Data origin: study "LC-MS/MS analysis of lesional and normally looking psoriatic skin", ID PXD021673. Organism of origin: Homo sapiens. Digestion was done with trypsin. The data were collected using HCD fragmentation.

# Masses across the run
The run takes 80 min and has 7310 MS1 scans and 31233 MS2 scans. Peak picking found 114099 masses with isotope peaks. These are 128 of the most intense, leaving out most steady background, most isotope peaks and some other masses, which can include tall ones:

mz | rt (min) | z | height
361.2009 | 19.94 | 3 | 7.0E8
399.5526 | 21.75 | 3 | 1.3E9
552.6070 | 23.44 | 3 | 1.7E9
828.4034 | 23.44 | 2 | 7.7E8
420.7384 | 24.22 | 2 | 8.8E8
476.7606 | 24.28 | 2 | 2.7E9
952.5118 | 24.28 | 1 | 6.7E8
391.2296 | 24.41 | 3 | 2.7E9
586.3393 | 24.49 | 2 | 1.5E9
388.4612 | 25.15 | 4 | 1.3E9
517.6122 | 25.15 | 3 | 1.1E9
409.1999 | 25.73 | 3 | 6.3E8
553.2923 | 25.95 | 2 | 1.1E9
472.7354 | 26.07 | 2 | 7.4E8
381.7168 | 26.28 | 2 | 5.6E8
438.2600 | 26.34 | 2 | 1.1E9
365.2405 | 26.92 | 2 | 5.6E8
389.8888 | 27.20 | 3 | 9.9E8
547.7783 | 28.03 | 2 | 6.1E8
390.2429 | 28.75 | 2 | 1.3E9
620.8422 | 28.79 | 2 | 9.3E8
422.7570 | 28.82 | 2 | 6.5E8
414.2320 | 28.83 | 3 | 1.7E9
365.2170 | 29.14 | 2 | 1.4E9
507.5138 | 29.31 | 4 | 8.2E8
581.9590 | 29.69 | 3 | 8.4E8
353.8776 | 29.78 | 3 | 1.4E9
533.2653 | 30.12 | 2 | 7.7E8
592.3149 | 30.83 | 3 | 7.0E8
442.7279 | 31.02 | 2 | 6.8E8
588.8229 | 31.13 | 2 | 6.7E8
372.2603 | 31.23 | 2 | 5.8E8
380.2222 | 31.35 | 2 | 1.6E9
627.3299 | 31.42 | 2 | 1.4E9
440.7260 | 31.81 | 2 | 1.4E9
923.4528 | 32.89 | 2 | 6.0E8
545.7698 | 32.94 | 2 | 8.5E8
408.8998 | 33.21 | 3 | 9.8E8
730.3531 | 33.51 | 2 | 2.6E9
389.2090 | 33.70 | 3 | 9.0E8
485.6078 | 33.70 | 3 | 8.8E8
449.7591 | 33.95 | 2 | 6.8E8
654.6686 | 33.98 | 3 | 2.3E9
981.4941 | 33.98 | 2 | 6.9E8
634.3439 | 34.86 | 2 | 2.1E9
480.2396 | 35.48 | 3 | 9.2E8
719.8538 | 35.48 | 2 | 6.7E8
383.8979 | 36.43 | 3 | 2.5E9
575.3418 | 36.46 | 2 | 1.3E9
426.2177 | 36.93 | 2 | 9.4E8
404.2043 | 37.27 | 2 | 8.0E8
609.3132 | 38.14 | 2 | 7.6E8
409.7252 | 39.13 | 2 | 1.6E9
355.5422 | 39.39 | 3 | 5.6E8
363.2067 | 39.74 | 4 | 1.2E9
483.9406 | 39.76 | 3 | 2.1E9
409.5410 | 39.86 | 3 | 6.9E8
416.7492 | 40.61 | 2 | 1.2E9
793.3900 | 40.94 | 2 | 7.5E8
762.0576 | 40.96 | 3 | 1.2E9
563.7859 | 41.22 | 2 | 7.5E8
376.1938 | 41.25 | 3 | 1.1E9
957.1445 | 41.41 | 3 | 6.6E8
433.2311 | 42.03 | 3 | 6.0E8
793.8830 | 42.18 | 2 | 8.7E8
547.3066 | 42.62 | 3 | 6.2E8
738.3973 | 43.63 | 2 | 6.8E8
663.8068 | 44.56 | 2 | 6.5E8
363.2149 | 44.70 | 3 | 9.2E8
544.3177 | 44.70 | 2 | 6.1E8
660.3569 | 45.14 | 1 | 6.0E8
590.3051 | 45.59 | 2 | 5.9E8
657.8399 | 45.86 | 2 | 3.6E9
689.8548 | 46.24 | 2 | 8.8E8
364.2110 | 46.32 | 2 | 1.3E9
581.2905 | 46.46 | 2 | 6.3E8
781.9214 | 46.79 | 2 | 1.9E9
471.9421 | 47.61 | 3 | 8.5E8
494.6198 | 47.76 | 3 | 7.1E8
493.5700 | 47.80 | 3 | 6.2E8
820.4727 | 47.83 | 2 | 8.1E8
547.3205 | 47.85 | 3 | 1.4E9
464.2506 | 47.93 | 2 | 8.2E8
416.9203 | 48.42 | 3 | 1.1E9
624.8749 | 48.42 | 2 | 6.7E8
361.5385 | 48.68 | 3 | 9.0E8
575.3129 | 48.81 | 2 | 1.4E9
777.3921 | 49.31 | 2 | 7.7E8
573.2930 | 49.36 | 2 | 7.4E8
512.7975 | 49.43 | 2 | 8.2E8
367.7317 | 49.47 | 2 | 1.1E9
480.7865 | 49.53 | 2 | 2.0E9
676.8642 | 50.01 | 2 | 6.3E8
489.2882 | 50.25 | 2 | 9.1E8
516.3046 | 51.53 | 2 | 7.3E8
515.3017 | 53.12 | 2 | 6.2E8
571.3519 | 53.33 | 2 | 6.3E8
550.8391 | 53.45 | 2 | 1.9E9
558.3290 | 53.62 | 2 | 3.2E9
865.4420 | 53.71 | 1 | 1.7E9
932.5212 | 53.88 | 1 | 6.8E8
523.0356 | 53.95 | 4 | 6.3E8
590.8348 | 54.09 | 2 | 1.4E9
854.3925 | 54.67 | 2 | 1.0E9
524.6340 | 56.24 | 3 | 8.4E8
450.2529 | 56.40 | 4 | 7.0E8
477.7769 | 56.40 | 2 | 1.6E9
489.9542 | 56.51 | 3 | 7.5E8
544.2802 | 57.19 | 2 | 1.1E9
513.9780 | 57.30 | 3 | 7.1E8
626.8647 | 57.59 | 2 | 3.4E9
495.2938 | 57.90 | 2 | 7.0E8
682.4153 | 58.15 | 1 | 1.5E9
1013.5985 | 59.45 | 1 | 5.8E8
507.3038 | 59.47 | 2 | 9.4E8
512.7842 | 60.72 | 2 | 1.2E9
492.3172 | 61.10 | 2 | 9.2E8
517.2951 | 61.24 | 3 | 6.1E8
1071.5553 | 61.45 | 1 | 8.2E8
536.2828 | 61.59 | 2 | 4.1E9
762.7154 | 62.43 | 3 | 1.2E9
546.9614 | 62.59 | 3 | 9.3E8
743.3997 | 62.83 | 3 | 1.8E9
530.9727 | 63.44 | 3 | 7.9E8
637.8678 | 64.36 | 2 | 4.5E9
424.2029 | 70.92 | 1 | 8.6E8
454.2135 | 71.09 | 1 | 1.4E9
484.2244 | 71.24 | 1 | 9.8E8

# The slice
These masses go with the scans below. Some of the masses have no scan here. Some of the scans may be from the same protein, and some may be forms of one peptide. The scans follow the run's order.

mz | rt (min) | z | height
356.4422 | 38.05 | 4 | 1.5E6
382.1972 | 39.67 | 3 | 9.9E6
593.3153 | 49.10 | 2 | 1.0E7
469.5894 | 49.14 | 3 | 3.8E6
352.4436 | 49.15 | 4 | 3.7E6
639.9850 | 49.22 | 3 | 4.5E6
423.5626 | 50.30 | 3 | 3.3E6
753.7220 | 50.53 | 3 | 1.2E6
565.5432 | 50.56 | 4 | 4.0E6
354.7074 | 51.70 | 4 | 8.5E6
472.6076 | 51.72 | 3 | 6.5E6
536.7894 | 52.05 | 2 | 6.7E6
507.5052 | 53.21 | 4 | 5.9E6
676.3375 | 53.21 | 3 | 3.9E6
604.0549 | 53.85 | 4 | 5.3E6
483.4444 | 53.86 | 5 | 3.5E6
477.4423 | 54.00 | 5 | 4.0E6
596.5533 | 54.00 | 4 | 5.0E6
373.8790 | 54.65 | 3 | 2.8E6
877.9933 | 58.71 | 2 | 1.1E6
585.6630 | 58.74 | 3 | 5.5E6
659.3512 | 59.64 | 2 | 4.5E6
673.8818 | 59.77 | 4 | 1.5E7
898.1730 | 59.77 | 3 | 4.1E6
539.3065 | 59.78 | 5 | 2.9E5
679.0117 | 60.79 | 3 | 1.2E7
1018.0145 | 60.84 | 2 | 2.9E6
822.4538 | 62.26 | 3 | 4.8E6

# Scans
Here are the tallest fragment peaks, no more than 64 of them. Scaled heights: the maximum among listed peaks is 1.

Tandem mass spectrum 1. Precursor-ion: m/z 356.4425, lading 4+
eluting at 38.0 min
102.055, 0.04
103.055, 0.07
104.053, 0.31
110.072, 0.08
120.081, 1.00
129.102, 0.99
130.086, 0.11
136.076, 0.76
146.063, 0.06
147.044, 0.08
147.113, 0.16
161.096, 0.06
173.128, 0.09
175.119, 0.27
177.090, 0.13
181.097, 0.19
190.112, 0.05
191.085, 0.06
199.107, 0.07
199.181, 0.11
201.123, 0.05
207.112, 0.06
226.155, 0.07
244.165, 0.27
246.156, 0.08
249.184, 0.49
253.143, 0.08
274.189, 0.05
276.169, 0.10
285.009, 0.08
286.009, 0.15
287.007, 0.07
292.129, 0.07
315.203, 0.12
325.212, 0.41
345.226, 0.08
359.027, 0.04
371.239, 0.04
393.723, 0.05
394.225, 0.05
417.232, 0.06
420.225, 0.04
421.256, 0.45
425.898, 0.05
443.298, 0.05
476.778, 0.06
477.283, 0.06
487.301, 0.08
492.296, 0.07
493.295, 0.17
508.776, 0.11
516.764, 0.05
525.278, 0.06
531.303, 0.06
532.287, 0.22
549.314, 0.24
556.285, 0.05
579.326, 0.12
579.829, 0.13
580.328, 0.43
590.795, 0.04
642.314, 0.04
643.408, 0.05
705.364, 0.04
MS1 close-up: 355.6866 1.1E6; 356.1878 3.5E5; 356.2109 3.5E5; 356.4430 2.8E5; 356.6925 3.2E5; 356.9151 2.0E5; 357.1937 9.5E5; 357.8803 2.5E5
Fragment assignments: 147.113 y1 +K | 244.165 y2 +P | 315.203 y3 +A | 443.298 y4 +K | 643.408 y6 +SI | 508.776 y9²⁺ +PEM[+15.9949] | 425.898 y11³⁺ +KM | 276.169 b2 +FK | 129.102 y1-H2O | 130.086 y1-NH3 | 226.155 y2-H2O | 476.778 y9-CH4SO²⁺ | 102.055 imm E | 104.053 imm M | 120.081 imm F | 477.283 y9-CH4SO²⁺ M+1
Putative peptide: FKMPEM[+15.9949]SIKAPK
Certainty: very likely, 90%
Next best: FKM[+15.9949]PEMSIKAPK, long shot, 5%
These differ only in where the modification sits.
From: Neuroblast differentiation-associated protein AHNAK (AHNAK, Q09666)

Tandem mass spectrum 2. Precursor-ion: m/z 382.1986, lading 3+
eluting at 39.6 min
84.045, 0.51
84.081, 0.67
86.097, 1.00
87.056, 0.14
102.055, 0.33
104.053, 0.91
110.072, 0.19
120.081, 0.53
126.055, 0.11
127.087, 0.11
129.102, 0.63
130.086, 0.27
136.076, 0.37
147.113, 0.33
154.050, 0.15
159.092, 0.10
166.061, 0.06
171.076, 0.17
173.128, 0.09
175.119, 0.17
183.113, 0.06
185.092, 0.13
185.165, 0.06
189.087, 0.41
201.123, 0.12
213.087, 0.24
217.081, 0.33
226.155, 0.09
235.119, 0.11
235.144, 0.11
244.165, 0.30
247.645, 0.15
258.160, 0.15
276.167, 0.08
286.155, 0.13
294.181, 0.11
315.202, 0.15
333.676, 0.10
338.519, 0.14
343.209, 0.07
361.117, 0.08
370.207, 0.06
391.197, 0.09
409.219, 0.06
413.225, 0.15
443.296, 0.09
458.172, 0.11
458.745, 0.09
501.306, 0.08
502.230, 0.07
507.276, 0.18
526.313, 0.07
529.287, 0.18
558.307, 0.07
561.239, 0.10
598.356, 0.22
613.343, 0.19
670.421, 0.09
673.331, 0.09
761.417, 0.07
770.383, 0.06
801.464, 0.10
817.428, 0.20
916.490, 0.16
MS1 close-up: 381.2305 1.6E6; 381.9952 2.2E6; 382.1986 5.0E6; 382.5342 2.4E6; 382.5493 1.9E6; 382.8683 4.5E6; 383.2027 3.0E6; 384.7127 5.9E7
Fragment assignments: 147.113 y1 +K | 244.165 y2 +P | 315.202 y3 +A | 443.296 y4 +K | 670.421 y6 +NI | 801.464 y7 +M | 916.490 y8 +D | 458.745 y8²⁺ | 507.276 y9²⁺ +P | 338.519 y9³⁺ | 129.102 y1-H2O | 130.086 y1-NH3 | 226.155 y2-H2O | 361.117 int(DMN) | 458.172 int(PDMN) | 84.081 imm K-NH3 | 86.097 imm L/I | 87.056 imm N | 104.053 imm M
Putative peptide: MPDMNIKAPK
Certainty: near certain, 99%
From: Neuroblast differentiation-associated protein AHNAK (AHNAK, Q09666)

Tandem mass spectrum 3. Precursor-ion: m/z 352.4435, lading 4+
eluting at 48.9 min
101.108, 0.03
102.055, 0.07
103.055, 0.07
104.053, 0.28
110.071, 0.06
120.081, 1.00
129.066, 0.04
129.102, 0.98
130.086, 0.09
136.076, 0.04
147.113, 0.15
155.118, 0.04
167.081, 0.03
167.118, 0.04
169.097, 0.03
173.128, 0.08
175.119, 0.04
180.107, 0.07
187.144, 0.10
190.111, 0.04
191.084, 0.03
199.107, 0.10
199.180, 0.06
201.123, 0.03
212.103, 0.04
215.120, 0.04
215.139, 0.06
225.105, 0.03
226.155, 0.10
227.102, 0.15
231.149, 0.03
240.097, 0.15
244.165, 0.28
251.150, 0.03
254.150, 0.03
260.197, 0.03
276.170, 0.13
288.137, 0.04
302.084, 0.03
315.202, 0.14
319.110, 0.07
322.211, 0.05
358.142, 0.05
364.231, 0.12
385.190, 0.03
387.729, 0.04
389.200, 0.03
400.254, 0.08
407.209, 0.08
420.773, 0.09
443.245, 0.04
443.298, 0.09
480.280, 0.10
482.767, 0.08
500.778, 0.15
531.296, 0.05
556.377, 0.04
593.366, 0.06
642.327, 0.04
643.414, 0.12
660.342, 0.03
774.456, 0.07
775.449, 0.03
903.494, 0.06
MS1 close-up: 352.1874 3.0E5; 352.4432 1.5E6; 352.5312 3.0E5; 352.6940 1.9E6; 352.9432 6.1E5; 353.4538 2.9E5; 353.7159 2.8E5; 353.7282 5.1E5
Relative to scan 1, this peptide measures about 16.00 Da lighter. The peaks in common include that scan's b2, y1, y2, y3, y4 and y6. Shifted by that mass, divided by the ion's charge: that scan's y9²⁺ to 500.778.
Fragment assignments: 147.113 y1 +K | 244.165 y2 +P | 315.202 y3 +A | 443.298 y4 +K | 556.377 y5 +I | 643.414 y6 +S | 322.211 y6²⁺ | 215.139 y6³⁺ | 774.456 y7 +M | 387.729 y7²⁺ | 903.494 y8 +E | 500.778 y9²⁺ +P | 276.170 b2 +FK | 407.209 b3 +M | 129.102 y1-H2O | 130.086 y1-NH3 | 226.155 y2-H2O | 443.245 y8-H2O²⁺ | 389.200 b3-H2O | 169.097 int(AP) | 173.128 int(SI-CO) | 199.107 int(PE-CO) | 201.123 int(SI) | 227.102 int(PE) | 358.142 int(MPE) | 400.254 int(SIKA) | 101.108 imm K | 102.055 imm E | 104.053 imm M | 120.081 imm F
Putative peptide: FKMPEMSIKAPK
Certainty: near certain, 99%
From: Neuroblast differentiation-associated protein AHNAK (AHNAK, Q09666)

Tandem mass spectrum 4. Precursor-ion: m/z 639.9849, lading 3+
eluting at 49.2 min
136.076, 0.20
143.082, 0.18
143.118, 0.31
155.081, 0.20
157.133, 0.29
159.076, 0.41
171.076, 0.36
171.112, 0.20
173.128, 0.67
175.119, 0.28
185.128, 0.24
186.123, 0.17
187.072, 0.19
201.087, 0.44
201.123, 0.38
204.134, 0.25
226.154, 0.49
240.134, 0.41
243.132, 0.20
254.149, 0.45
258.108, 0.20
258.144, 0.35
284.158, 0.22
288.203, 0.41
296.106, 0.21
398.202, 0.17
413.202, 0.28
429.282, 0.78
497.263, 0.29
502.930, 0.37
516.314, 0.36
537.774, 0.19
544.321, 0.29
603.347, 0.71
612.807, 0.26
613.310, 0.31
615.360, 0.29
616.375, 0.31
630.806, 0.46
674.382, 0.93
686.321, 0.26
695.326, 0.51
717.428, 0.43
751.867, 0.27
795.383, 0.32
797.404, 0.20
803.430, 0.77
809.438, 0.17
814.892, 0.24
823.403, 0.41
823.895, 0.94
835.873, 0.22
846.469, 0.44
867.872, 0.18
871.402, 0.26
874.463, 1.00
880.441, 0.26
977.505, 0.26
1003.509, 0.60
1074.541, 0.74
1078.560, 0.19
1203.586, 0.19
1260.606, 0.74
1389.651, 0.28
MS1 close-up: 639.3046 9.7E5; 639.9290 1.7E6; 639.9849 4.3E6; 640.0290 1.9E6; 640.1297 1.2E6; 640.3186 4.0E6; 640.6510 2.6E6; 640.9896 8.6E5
Fragment assignments: 204.134 y2 +GK | 429.282 y4 +PK | 516.314 y5 +S | 603.347 y6 +S | 674.382 y7 +A | 803.430 y8 +E | 874.463 y9 +A | 1003.509 y10 +E | 1074.541 y11 +A | 537.774 y11²⁺ | 1203.586 y12 +E | 1260.606 y13 +G | 630.806 y13²⁺ | 1389.651 y14 +E | 695.326 y14²⁺ | 751.867 y15²⁺ +L | 795.383 y16²⁺ +S | 823.895 y17²⁺ +G | 880.441 y18²⁺ +L | 159.076 b2 +AS | 186.123 y2-H2O | 686.321 y14-H2O²⁺ | 814.892 y17-H2O²⁺ | 254.149 b3-H2O | 398.202 b5-H2O | 143.118 int(LG-CO) | 171.112 int(LG) | 173.128 int(SL-CO) | 187.072 int(EG) | 201.087 int(EA) | 201.123 int(SL) | 226.154 int(PK) | 240.134 int(SLG-H2O) | 243.132 int(LE) | 258.108 int(GEA) | 258.144 int(SLG)
Putative peptide: ASLGSLEGEAEAEASSPKGK
Certainty: near certain, 99%
From: Neuroblast differentiation-associated protein AHNAK (AHNAK, Q09666)

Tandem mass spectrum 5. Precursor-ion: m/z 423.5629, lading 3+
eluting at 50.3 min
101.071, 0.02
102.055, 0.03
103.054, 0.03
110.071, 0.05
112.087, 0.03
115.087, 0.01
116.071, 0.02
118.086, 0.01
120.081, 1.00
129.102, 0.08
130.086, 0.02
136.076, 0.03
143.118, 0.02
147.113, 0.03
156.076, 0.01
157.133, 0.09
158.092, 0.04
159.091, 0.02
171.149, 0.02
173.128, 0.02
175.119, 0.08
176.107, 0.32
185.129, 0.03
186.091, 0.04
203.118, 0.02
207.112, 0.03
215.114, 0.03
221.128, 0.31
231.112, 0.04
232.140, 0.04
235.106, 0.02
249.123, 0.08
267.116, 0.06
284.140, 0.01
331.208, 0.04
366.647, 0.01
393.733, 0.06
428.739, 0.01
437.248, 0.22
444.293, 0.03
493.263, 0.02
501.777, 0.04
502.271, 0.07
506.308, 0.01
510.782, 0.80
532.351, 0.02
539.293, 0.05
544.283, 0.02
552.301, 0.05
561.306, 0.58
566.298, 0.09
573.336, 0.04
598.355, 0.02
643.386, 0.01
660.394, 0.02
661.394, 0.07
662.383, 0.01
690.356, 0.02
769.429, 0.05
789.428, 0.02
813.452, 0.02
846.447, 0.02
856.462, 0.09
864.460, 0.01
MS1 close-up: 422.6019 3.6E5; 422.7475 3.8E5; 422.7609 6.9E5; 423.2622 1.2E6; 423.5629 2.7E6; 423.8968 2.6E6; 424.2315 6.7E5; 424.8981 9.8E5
Fragment assignments: 175.119 y1 +R | 232.140 y2 +G | 331.208 y3 +V | 444.293 y4 +L | 573.336 y5 +E | 393.733 y7²⁺ +GR | 437.248 y8²⁺ +S | 510.782 y9²⁺ +F | 561.306 y10²⁺ +T | 249.123 b2 +FT | 158.092 y1-NH3 | 215.114 y2-NH3 | 769.429 y7-NH3 | 856.462 y8-NH3 | 428.739 y8-NH3²⁺ | 501.777 y9-H2O²⁺ | 502.271 y9-NH3²⁺ | 552.301 y10-H2O²⁺ | 231.112 b2-H2O | 221.128 a2 | 207.112 int(FS-CO) | 235.106 int(FS) | 102.055 imm E | 112.087 imm R-NH3 | 120.081 imm F
Putative peptide: FTFSGRELVGR
Certainty: near certain, 99%
From: Neuroblast differentiation-associated protein AHNAK (AHNAK, Q09666)

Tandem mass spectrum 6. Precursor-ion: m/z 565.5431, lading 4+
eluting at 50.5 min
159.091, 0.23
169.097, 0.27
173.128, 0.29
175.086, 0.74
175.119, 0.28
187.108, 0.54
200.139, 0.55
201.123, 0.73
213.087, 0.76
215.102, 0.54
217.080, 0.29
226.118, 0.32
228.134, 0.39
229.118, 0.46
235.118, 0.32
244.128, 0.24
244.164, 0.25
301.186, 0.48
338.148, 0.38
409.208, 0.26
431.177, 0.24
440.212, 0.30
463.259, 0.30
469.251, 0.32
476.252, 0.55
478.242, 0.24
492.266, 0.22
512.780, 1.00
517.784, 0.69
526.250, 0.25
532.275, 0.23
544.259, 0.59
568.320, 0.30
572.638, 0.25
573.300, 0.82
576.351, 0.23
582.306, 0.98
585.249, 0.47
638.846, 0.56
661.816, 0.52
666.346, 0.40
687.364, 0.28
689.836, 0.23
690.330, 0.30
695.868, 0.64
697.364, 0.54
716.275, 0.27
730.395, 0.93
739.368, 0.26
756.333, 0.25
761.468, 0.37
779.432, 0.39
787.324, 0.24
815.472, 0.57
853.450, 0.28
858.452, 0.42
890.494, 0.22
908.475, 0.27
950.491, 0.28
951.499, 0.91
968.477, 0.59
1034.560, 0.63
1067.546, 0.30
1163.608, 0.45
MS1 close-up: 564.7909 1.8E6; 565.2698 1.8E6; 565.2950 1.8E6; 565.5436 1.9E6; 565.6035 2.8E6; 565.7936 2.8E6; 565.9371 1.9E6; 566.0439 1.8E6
Fragment assignments: 244.164 y2 +PK | 301.186 y3 +G | 576.351 y5 +FK | 761.468 y7 +GK | 1034.560 y10 +GSE | 517.784 y10²⁺ | 1163.608 y11 +E | 582.306 y11²⁺ | 638.846 y12²⁺ +I | 695.868 y13²⁺ +N | 858.452 y16²⁺ +PDI | 572.638 y16³⁺ | 215.102 b2 +VD | 544.259 b5 +IDT | 756.333 b7 +PD | 573.300 y11-H2O²⁺ | 526.250 b5-H2O | 187.108 a2 | 440.212 int(PDIN)
Putative peptide: VDIDTPDINIEGSEGKFKGPK
Certainty: near certain, 99%
From: Neuroblast differentiation-associated protein AHNAK (AHNAK, Q09666)

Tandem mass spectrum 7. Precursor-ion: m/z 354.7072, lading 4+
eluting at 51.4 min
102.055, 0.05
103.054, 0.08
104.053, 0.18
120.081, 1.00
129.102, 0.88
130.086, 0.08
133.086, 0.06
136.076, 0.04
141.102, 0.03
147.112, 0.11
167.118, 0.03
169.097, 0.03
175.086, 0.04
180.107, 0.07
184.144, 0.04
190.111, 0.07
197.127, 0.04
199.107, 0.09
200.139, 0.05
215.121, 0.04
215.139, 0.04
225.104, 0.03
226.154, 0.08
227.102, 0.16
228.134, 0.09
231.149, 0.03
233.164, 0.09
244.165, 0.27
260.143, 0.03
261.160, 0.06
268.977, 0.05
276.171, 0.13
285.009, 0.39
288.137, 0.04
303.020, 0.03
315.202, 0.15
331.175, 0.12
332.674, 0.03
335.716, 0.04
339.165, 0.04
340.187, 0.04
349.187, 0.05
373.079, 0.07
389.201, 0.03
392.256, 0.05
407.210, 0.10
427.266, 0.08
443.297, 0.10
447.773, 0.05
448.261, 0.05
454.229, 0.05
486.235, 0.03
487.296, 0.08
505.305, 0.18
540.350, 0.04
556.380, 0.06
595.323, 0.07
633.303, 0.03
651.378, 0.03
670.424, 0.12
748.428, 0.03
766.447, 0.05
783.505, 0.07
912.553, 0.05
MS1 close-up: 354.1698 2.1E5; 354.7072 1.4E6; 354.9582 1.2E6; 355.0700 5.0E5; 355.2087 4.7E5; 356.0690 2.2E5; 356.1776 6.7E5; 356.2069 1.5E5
Fragment assignments: 147.112 y1 +K | 244.165 y2 +P | 315.202 y3 +A | 443.297 y4 +K | 556.380 y5 +I | 670.424 y6 +N | 335.716 y6²⁺ | 783.505 y7 +I | 392.256 y7²⁺ | 912.553 y8 +E | 505.305 y9²⁺ +P | 276.171 b2 +FK | 407.210 b3 +M | 633.303 b5 +PE | 129.102 y1-H2O | 130.086 y1-NH3 | 226.154 y2-H2O | 447.773 y8-H2O²⁺ | 448.261 y8-NH3²⁺ | 389.201 b3-H2O | 141.102 int(AP-CO) | 169.097 int(AP) | 199.107 int(PE-CO) | 200.139 int(KA) | 227.102 int(PE) | 228.134 int(IN) | 260.143 int(KM) | 340.187 int(PEI) | 427.266 int(NIKA) | 454.229 int(PEIN) | 486.235 int(KMPE) | 102.055 imm E | 104.053 imm M | 120.081 imm F
Putative peptide: FKMPEINIKAPK
Certainty: near certain, 99%
From: Neuroblast differentiation-associated protein AHNAK (AHNAK, Q09666)

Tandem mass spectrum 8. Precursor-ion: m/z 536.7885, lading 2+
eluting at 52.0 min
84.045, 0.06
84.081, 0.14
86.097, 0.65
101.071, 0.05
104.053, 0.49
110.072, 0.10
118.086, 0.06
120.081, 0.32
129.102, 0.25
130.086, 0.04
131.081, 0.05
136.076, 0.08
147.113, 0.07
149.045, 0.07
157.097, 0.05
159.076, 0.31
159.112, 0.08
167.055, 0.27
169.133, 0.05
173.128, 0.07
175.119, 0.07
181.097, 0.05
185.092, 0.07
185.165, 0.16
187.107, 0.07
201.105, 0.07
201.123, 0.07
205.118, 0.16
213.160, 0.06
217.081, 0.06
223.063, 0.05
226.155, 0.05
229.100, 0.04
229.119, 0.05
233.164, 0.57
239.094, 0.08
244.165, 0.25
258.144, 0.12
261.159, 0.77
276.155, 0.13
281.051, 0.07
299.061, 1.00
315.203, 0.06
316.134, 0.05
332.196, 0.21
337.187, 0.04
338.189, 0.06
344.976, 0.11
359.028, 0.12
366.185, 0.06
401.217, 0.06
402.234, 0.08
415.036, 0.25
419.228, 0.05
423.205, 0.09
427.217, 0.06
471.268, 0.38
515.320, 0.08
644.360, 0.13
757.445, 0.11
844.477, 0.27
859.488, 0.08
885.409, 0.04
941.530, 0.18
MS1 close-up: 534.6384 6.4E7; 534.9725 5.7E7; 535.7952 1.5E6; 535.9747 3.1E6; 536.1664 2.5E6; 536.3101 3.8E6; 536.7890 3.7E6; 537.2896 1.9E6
Fragment assignments: 147.113 y1 +K | 244.165 y2 +P | 315.203 y3 +A | 402.234 y4 +S | 515.320 y5 +I | 644.360 y6 +E | 757.445 y7 +L | 844.477 y8 +S | 941.530 y9 +P | 471.268 y9²⁺ | 229.100 b2 +MP | 316.134 b3 +S | 129.102 y1-H2O | 130.086 y1-NH3 | 226.155 y2-H2O | 201.105 a2 | 427.217 int(PSLE) | 84.045 imm E-H2O | 84.081 imm K-NH3 | 86.097 imm L/I | 104.053 imm M
Putative peptide: MPSLEISAPK
Certainty: near certain, 99%
From: Neuroblast differentiation-associated protein AHNAK (AHNAK, Q09666)

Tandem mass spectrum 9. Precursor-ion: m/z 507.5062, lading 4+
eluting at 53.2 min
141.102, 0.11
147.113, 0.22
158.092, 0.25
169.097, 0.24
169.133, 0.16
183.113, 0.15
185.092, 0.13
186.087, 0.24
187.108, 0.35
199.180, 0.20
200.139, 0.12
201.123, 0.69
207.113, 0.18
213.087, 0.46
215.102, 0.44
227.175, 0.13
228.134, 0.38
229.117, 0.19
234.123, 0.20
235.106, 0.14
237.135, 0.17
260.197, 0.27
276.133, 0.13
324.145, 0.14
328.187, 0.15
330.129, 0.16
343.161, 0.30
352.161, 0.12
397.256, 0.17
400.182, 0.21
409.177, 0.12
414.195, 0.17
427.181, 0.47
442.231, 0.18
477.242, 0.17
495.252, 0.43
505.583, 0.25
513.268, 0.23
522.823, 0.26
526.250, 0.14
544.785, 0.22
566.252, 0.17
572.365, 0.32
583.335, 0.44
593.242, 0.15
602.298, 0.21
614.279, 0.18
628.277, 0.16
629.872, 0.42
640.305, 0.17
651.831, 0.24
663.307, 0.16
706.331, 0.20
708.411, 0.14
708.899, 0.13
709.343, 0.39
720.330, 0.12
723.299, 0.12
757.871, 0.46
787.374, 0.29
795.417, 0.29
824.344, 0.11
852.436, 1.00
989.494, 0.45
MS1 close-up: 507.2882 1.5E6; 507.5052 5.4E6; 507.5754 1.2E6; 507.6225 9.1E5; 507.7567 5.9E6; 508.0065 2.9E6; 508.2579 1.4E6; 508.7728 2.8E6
Fragment assignments: 147.113 y1 +K | 260.197 y2 +L | 397.256 y3 +H | 583.335 y4 +W | 795.417 y6 +PD | 852.436 y7 +G | 989.494 y8 +H | 495.252 y8²⁺ | 544.785 y9²⁺ +V | 602.298 y10²⁺ +D | 651.831 y11²⁺ +V | 709.343 y12²⁺ +D | 757.871 y13²⁺ +P | 505.583 y13³⁺ | 215.102 b2 +VD | 328.187 b3 +I | 442.231 b4 +N | 513.268 b5 +A | 187.108 a2 | 141.102 int(AP-CO) | 158.092 int(NA-CO) | 169.097 int(AP) | 185.092 int(PD-CO) | 186.087 int(NA) | 200.139 int(IN-CO) | 201.123 int(DI-CO) | 213.087 int(PD) | 228.134 int(IN) | 229.117 int(DI) | 237.135 int(VH) | 324.145 int(WH) | 330.129 int(DVD) | 343.161 int(DIN) | 352.161 int(DVH) | 414.195 int(DINA) | 427.181 int(PDVD) | 526.250 int(PDVDV) | 663.307 int(PDVDVH)
Putative peptide: VDINAPDVDVHGPDWHLK
Certainty: near certain, 99%
From: Neuroblast differentiation-associated protein AHNAK (AHNAK, Q09666)

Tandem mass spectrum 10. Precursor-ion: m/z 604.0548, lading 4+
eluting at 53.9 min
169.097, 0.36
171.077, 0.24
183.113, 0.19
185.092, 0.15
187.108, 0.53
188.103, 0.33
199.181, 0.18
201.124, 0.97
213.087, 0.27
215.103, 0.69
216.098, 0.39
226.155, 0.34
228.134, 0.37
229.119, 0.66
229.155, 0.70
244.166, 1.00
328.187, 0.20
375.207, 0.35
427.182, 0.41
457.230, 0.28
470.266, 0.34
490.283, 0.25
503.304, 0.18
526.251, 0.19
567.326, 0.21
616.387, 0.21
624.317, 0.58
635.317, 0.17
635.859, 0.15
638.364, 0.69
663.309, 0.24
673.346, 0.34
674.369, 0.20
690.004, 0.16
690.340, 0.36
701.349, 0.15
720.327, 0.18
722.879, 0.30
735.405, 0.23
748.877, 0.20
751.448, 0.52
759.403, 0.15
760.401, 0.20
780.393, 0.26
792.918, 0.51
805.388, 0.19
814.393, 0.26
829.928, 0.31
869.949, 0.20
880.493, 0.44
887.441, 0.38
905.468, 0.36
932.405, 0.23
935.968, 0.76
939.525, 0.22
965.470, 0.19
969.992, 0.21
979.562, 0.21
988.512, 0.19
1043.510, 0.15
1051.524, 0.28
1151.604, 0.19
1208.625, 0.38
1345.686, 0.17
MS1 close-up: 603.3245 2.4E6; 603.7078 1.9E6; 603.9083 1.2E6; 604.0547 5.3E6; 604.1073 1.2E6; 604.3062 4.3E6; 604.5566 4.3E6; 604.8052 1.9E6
Fragment assignments: 244.166 y2 +PK | 375.207 y3 +M | 503.304 y4 +K | 616.387 y5 +L | 939.525 y7 +WH | 470.266 y7²⁺ | 1151.604 y9 +PD | 1208.625 y10 +G | 1345.686 y11 +H | 673.346 y11²⁺ | 722.879 y12²⁺ +V | 780.393 y13²⁺ +D | 829.928 y14²⁺ +V | 887.441 y15²⁺ +D | 935.968 y16²⁺ +P | 624.317 y16³⁺ | 1043.510 y18²⁺ +NT | 215.103 b2 +VD | 328.187 b3 +I | 226.155 y2-H2O | 526.251 b5-NH3 | 187.108 a2 | 427.182 int(PDVD) | 663.309 int(PDVDVH)
Putative peptide: VDINTPDVDVHGPDWHLKMPK
Certainty: near certain, 99%
From: Neuroblast differentiation-associated protein AHNAK (AHNAK, Q09666)

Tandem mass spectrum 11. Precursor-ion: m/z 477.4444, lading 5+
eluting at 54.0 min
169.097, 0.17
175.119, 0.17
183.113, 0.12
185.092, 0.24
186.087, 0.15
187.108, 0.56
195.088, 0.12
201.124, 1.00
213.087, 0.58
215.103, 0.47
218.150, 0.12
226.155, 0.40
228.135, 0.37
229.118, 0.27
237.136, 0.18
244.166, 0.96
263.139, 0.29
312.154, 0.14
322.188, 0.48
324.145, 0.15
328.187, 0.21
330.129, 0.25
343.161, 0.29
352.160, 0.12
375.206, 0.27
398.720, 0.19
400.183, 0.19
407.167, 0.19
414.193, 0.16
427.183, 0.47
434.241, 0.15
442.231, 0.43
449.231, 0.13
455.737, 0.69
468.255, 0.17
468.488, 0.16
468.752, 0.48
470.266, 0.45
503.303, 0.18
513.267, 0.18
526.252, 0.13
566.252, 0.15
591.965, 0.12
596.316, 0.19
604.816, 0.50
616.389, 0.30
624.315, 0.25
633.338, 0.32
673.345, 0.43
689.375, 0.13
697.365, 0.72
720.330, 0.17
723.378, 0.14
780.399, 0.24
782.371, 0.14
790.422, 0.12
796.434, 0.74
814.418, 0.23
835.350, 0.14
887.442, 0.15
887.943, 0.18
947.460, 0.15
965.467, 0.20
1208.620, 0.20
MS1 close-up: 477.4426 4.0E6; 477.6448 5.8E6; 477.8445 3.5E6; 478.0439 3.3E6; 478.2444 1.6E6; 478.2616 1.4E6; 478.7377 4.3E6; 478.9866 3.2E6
Relative to scan 9, this peptide measures about 356.19 Da heavier. Shared peaks include that scan's b2, b3, b4 and b5. Shifted by that mass, divided by the ion's charge: that scan's y1 to 503.303 (y4 here), y2 to 616.389 (y5 here), y7 to 1208.620 (y10 here), y8²⁺ to 673.345 (y11²⁺ here), y10²⁺ to 780.399 (y13²⁺ here).
Fragment assignments: 244.166 y2 +PK | 375.206 y3 +M | 503.303 y4 +K | 616.389 y5 +L | 470.266 y7²⁺ +WH | 1208.620 y10 +GPD | 604.816 y10²⁺ | 673.345 y11²⁺ +H | 449.231 y11³⁺ | 780.399 y13²⁺ +DV | 887.442 y15²⁺ +DV | 591.965 y15³⁺ | 624.315 y16³⁺ +P | 215.103 b2 +VD | 328.187 b3 +I | 442.231 b4 +N | 513.267 b5 +A | 226.155 y2-H2O | 187.108 a2 | 312.154 int(PDV) | 330.129 int(DVD) | 343.161 int(DIN) | 352.160 int(DVH) | 407.167 int(HGPD) | 427.183 int(PDVD) | 526.252 int(PDVDV) | 887.943 y15²⁺ M+1
Putative peptide: VDINAPDVDVHGPDWHLKMPK
Certainty: near certain, 99%
From: Neuroblast differentiation-associated protein AHNAK (AHNAK, Q09666)

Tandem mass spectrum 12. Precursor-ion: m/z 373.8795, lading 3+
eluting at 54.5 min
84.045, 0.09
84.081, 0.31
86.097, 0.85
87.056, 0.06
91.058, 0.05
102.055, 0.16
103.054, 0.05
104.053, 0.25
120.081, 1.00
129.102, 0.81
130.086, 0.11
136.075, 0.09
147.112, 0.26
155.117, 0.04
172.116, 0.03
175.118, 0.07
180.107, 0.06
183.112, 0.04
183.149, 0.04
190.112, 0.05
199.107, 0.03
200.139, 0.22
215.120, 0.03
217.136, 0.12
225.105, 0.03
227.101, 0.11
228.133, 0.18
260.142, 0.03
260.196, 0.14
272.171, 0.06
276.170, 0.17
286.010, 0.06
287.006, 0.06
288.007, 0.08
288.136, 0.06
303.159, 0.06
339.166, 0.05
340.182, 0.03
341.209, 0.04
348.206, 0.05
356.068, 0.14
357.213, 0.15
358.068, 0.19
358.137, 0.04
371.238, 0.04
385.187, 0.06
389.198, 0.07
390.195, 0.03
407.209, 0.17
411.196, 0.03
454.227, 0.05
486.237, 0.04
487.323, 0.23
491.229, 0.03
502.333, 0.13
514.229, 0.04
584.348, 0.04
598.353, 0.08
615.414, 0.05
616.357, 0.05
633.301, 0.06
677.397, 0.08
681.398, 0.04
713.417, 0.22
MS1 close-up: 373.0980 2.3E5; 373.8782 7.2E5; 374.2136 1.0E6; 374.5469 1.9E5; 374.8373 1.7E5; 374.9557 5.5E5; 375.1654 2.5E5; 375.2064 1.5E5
Compared with scan 7, the neutral mass is about 296.18 Da lighter. The peaks in common include scan 7's b2, b3, b5 and y1. Shifted by that mass, divided by the ion's charge: that scan's y5 to 260.196 (y2 here), y7 to 487.323 (y4 here), y9²⁺ to 357.213 (y6²⁺ here).
Fragment assignments: 147.112 y1 +K | 260.196 y2 +I | 487.323 y4 +IN | 713.417 y6 +PE | 357.213 y6²⁺ | 276.170 b2 +FK | 407.209 b3 +M | 633.301 b5 +PE | 129.102 y1-H2O | 130.086 y1-NH3 | 598.353 y5-H2O | 348.206 y6-H2O²⁺ | 389.198 b3-H2O | 199.107 int(PE-CO) | 200.139 int(IN-CO) | 227.101 int(PE) | 228.133 int(IN) | 260.142 int(KM) | 454.227 int(PEIN) | 486.237 int(KMPE) | 84.045 imm E-H2O | 84.081 imm K-NH3 | 86.097 imm L/I | 87.056 imm N | 102.055 imm E | 104.053 imm M | 120.081 imm F
Putative peptide: FKMPEINIK
Certainty: near certain, 99%
From: Neuroblast differentiation-associated protein AHNAK (AHNAK, Q09666)

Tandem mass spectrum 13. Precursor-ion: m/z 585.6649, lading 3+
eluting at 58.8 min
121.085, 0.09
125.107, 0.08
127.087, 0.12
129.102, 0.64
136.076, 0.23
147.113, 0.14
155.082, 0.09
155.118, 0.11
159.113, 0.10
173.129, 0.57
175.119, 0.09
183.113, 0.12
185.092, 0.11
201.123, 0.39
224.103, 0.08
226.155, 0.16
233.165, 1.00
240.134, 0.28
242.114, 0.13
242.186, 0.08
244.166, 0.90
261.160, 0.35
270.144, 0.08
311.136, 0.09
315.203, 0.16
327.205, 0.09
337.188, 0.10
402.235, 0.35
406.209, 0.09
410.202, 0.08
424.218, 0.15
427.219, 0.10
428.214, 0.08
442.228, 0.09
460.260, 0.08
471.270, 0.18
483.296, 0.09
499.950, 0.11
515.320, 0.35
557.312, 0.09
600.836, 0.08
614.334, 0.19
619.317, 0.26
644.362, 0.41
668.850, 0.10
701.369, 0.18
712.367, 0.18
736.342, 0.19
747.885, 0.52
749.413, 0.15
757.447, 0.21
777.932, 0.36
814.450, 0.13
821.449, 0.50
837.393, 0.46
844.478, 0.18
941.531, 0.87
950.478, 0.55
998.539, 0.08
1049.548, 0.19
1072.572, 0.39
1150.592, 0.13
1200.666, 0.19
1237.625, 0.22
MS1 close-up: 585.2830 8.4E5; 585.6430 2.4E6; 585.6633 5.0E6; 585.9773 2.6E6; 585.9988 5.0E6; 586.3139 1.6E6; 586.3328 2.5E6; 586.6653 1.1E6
Compared with scan 8, this peptide measures about 682.41 Da heavier. The peaks in common include that scan's y3, y4, y5, y6, y7, y8, y9 and y9²⁺. Shifted by that mass: scan 8's b3 to 998.539 (b10 here).
Fragment assignments: 147.113 y1 +K | 244.166 y2 +P | 315.203 y3 +A | 402.235 y4 +S | 515.320 y5 +I | 644.362 y6 +E | 757.447 y7 +L | 844.478 y8 +S | 941.531 y9 +P | 471.270 y9²⁺ | 1072.572 y10 +M | 1200.666 y11 +K | 600.836 y11²⁺ | 499.950 y14³⁺ +PSL | 777.932 y15²⁺ +G | 821.449 y16²⁺ +S | 201.123 b2 +LS | 442.228 b5 +GPS | 814.450 b8 +LKM | 998.539 b10 +PS | 129.102 y1-H2O | 226.155 y2-H2O | 183.113 b2-H2O | 240.134 b3-H2O | 337.188 b4-H2O | 424.218 b5-H2O | 173.129 a2 | 127.087 int(GP-CO) | 155.082 int(GP) | 185.092 int(PS) | 224.103 int(SGP-H2O) | 242.114 int(SGP) | 242.186 int(LK) | 427.219 int(PSLE) | 460.260 int(SLKM) | 557.312 int(PSLKM)
Putative peptide: LSGPSLKMPSLEISAPK
Certainty: near certain, 99%
From: Neuroblast differentiation-associated protein AHNAK (AHNAK, Q09666)

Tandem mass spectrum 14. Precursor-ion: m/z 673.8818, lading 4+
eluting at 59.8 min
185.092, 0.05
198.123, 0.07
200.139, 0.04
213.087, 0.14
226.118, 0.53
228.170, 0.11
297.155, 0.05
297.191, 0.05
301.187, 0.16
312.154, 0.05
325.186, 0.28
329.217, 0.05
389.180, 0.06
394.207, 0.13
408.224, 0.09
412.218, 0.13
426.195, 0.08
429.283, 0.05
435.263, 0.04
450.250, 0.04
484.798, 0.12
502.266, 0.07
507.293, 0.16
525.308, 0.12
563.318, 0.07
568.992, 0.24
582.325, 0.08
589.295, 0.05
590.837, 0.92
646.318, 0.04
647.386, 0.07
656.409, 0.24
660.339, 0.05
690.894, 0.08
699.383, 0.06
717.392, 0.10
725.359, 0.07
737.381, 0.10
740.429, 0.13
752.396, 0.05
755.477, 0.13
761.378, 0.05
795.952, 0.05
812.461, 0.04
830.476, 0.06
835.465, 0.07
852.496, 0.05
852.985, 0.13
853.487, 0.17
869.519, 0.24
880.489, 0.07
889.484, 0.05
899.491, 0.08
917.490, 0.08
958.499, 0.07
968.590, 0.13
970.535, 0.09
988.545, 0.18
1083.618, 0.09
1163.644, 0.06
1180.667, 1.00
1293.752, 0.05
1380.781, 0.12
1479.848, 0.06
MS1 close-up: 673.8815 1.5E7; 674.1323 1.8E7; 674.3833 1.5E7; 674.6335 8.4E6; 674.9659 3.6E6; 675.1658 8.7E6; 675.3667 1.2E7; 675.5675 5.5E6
Fragment assignments: 301.187 y3 +GPK | 429.283 y4 +K | 656.409 y6 +NL | 755.477 y7 +V | 869.519 y8 +N | 435.263 y8²⁺ | 968.590 y9 +V | 484.798 y9²⁺ | 1083.618 y10 +D | 1180.667 y11 +P | 590.837 y11²⁺ | 1293.752 y12 +I | 647.386 y12²⁺ | 1380.781 y13 +S | 690.894 y13²⁺ | 1479.848 y14 +V | 740.429 y14²⁺ | 852.985 y16²⁺ +PQ | 568.992 y16³⁺ | 228.170 b2 +VK | 329.217 b3 +T | 717.392 b7 | 830.476 b8 +I | 988.545 b10 +SA | 852.496 y8-NH3 | 1163.644 y11-NH3 | 582.325 y11-NH3²⁺ | 795.952 y15-NH3²⁺ | 699.383 b7-H2O | 812.461 b8-H2O | 899.491 b9-H2O | 450.250 b9-H2O²⁺ | 970.535 b10-H2O | 185.092 int(PS) | 198.123 int(PQ-CO) | 213.087 int(PD) | 226.118 int(PQ) | 297.155 int(APQ) | 312.154 int(PDV) | 325.186 int(PQV) | 389.180 int(PSFG) | 412.218 int(PQVS) | 426.195 int(PDVN) | 502.266 int(PSFGI) | 589.295 int(PSFGIS) | 853.487 y16²⁺ M+1
Putative peptide: VKTPSFGISAPQVSIPDVNVNLKGPK
Certainty: near certain, 99%
From: Neuroblast differentiation-associated protein AHNAK (AHNAK, Q09666)

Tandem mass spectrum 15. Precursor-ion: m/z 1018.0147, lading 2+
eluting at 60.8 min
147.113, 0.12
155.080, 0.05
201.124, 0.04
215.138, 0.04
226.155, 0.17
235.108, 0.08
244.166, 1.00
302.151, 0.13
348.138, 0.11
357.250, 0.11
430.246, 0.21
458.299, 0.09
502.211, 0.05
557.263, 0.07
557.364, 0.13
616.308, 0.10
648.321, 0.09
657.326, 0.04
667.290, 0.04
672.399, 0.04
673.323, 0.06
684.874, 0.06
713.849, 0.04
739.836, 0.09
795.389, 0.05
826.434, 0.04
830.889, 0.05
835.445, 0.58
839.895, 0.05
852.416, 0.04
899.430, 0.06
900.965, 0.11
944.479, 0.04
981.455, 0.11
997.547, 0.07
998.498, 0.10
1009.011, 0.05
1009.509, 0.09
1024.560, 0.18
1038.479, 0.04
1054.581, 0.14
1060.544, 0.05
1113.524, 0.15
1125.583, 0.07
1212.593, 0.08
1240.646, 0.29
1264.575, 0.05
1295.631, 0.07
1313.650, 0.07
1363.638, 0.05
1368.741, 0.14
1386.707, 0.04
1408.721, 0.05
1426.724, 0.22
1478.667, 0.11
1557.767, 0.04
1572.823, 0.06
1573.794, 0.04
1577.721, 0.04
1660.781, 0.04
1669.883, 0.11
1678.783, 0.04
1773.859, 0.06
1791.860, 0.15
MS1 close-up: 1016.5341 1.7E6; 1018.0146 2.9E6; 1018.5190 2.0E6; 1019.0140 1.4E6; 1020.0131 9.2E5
Fragment assignments: 147.113 y1 +K | 244.166 y2 +P | 357.250 y3 +L | 458.299 y4 +T | 557.364 y5 +V | 672.399 y6 +D | 1054.581 y10 | 1240.646 y12 +GE | 1368.741 y13 +K | 684.874 y13²⁺ | 1572.823 y15 +GF | 1669.883 y16 +P | 835.445 y16²⁺ | 900.965 y17²⁺ +M | 944.479 y18²⁺ +S | 235.108 b2 +FS | 667.290 b6 | 795.389 b7 +K | 852.416 b8 +G | 981.455 b9 +E | 1038.479 b10 +G | 1264.575 b12 +PE | 1363.638 b13 +V | 1478.667 b14 +D | 739.836 b14²⁺ | 1577.721 b15 +V | 1678.783 b16 +T | 839.895 b16²⁺ | 1791.860 b17 +L | 226.155 y2-H2O | 826.434 y16-H2O²⁺ | 348.138 b3-H2O | 502.211 b5-H2O | 673.323 b13-H2O²⁺ | 1660.781 b16-H2O | 830.889 b16-H2O²⁺ | 1773.859 b17-H2O | 1009.011 p-H2O²⁺ | 1009.509 p-NH3²⁺ | 155.080 int(PG) | 201.124 int(VT) | 215.138 int(TL) | 302.151 int(PGF) | 430.246 int(PGFK) | 616.308 int(PGFKGE)
Putative peptide: FSMPGFKGEGPEVDVTLPK
Certainty: near certain, 99%
From: Neuroblast differentiation-associated protein AHNAK (AHNAK, Q09666)

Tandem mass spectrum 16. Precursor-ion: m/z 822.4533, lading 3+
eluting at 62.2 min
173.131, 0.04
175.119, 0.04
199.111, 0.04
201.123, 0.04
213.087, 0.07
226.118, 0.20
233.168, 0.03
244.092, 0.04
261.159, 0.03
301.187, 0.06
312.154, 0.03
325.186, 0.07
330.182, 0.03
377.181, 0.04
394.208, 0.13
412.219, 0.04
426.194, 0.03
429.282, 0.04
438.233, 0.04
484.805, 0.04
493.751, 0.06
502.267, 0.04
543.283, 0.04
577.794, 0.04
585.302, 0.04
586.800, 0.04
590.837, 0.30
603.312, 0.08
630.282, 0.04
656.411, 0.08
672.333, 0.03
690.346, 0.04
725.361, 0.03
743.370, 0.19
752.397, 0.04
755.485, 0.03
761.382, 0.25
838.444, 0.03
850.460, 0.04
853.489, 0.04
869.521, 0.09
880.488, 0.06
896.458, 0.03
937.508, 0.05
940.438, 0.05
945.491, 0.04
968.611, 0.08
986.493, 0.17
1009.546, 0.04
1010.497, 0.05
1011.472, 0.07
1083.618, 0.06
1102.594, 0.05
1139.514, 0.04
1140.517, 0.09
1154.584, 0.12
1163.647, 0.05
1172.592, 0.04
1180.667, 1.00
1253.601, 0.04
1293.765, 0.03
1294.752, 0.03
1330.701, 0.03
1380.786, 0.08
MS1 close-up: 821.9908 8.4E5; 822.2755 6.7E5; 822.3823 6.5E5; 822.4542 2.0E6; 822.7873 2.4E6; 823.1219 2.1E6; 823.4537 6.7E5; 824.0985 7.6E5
Against scan 14, this peptide measures about 227.16 Da lighter. Recurring here: scan 14's y7, y8, y9²⁺, y10, y11, y11²⁺, y12 and y13. Shifted by that mass: scan 14's b8 to 603.312 (b6 here), b10 to 761.382 (b8 here).
Fragment assignments: 301.187 y3 +GPK | 429.282 y4 +K | 656.411 y6 +NL | 755.485 y7 +V | 869.521 y8 +N | 484.805 y9²⁺ +V | 1083.618 y10 +D | 1180.667 y11 +P | 590.837 y11²⁺ | 1293.765 y12 +I | 1380.786 y13 +S | 199.111 b2 +TP | 603.312 b6 | 690.346 b7 +S | 761.382 b8 +A | 986.493 b10 +PQ | 1172.592 b12 +VS | 1163.647 y11-NH3 | 585.302 b6-H2O | 672.333 b7-H2O | 743.370 b8-H2O | 1154.584 b12-H2O | 1102.594 b22-H2O²⁺ | 201.123 int(IS) | 213.087 int(PD) | 226.118 int(PQ) | 312.154 int(PDV) | 325.186 int(PQV) | 412.219 int(PQVS) | 502.267 int(PSFGI)
Putative peptide: TPSFGISAPQVSIPDVNVNLKGPK
Certainty: very likely, 95%
From: Neuroblast differentiation-associated protein AHNAK (AHNAK, Q09666)

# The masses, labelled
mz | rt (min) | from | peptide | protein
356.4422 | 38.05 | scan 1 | FKMPEM[+15.9949]SIKAPK (site uncertain) | AHNAK
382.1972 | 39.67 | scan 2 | MPDMNIKAPK | AHNAK
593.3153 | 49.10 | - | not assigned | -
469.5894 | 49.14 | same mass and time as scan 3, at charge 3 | FKMPEMSIKAPK | AHNAK
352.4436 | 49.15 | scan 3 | FKMPEMSIKAPK | AHNAK
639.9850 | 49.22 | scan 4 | ASLGSLEGEAEAEASSPKGK | AHNAK
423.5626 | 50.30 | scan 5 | FTFSGRELVGR | AHNAK
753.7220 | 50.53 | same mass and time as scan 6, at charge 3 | VDIDTPDINIEGSEGKFKGPK | AHNAK
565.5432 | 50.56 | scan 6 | VDIDTPDINIEGSEGKFKGPK | AHNAK
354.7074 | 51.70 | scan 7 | FKMPEINIKAPK | AHNAK
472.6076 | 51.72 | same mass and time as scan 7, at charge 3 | FKMPEINIKAPK | AHNAK
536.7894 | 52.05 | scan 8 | MPSLEISAPK | AHNAK
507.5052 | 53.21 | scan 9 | VDINAPDVDVHGPDWHLK | AHNAK
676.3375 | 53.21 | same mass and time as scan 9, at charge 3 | VDINAPDVDVHGPDWHLK | AHNAK
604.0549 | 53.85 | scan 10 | VDINTPDVDVHGPDWHLKMPK | AHNAK
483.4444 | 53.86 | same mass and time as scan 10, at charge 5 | VDINTPDVDVHGPDWHLKMPK | AHNAK
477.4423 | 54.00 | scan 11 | VDINAPDVDVHGPDWHLKMPK | AHNAK
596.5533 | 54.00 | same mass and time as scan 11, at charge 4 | VDINAPDVDVHGPDWHLKMPK | AHNAK
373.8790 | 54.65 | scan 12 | FKMPEINIK | AHNAK
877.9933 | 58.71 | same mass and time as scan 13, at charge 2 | LSGPSLKMPSLEISAPK | AHNAK
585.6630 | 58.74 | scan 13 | LSGPSLKMPSLEISAPK | AHNAK
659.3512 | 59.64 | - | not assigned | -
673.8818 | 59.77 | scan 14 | VKTPSFGISAPQVSIPDVNVNLKGPK | AHNAK
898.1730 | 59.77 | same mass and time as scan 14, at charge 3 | VKTPSFGISAPQVSIPDVNVNLKGPK | AHNAK
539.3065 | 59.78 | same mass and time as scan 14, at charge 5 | VKTPSFGISAPQVSIPDVNVNLKGPK | AHNAK
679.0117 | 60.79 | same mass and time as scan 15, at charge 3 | FSMPGFKGEGPEVDVTLPK | AHNAK
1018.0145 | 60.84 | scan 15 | FSMPGFKGEGPEVDVTLPK | AHNAK
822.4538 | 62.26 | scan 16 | TPSFGISAPQVSIPDVNVNLKGPK | AHNAK

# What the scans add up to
- Scans 1, 2, 3, 4, 5, 6, 7, 8, 9, 10, 11, 12, 13, 14, 15 and 16: 15 peptides of Neuroblast differentiation-associated protein AHNAK (AHNAK, Q09666). These scans cover residues 3533-3542, 3584-3604, 3610-3628, 3712-3732, 4709-4720, 4762-4782, 4837-4848, 4899-4915, 5182-5207, 5666-5676 and 5748-5767 of its 5890 residues.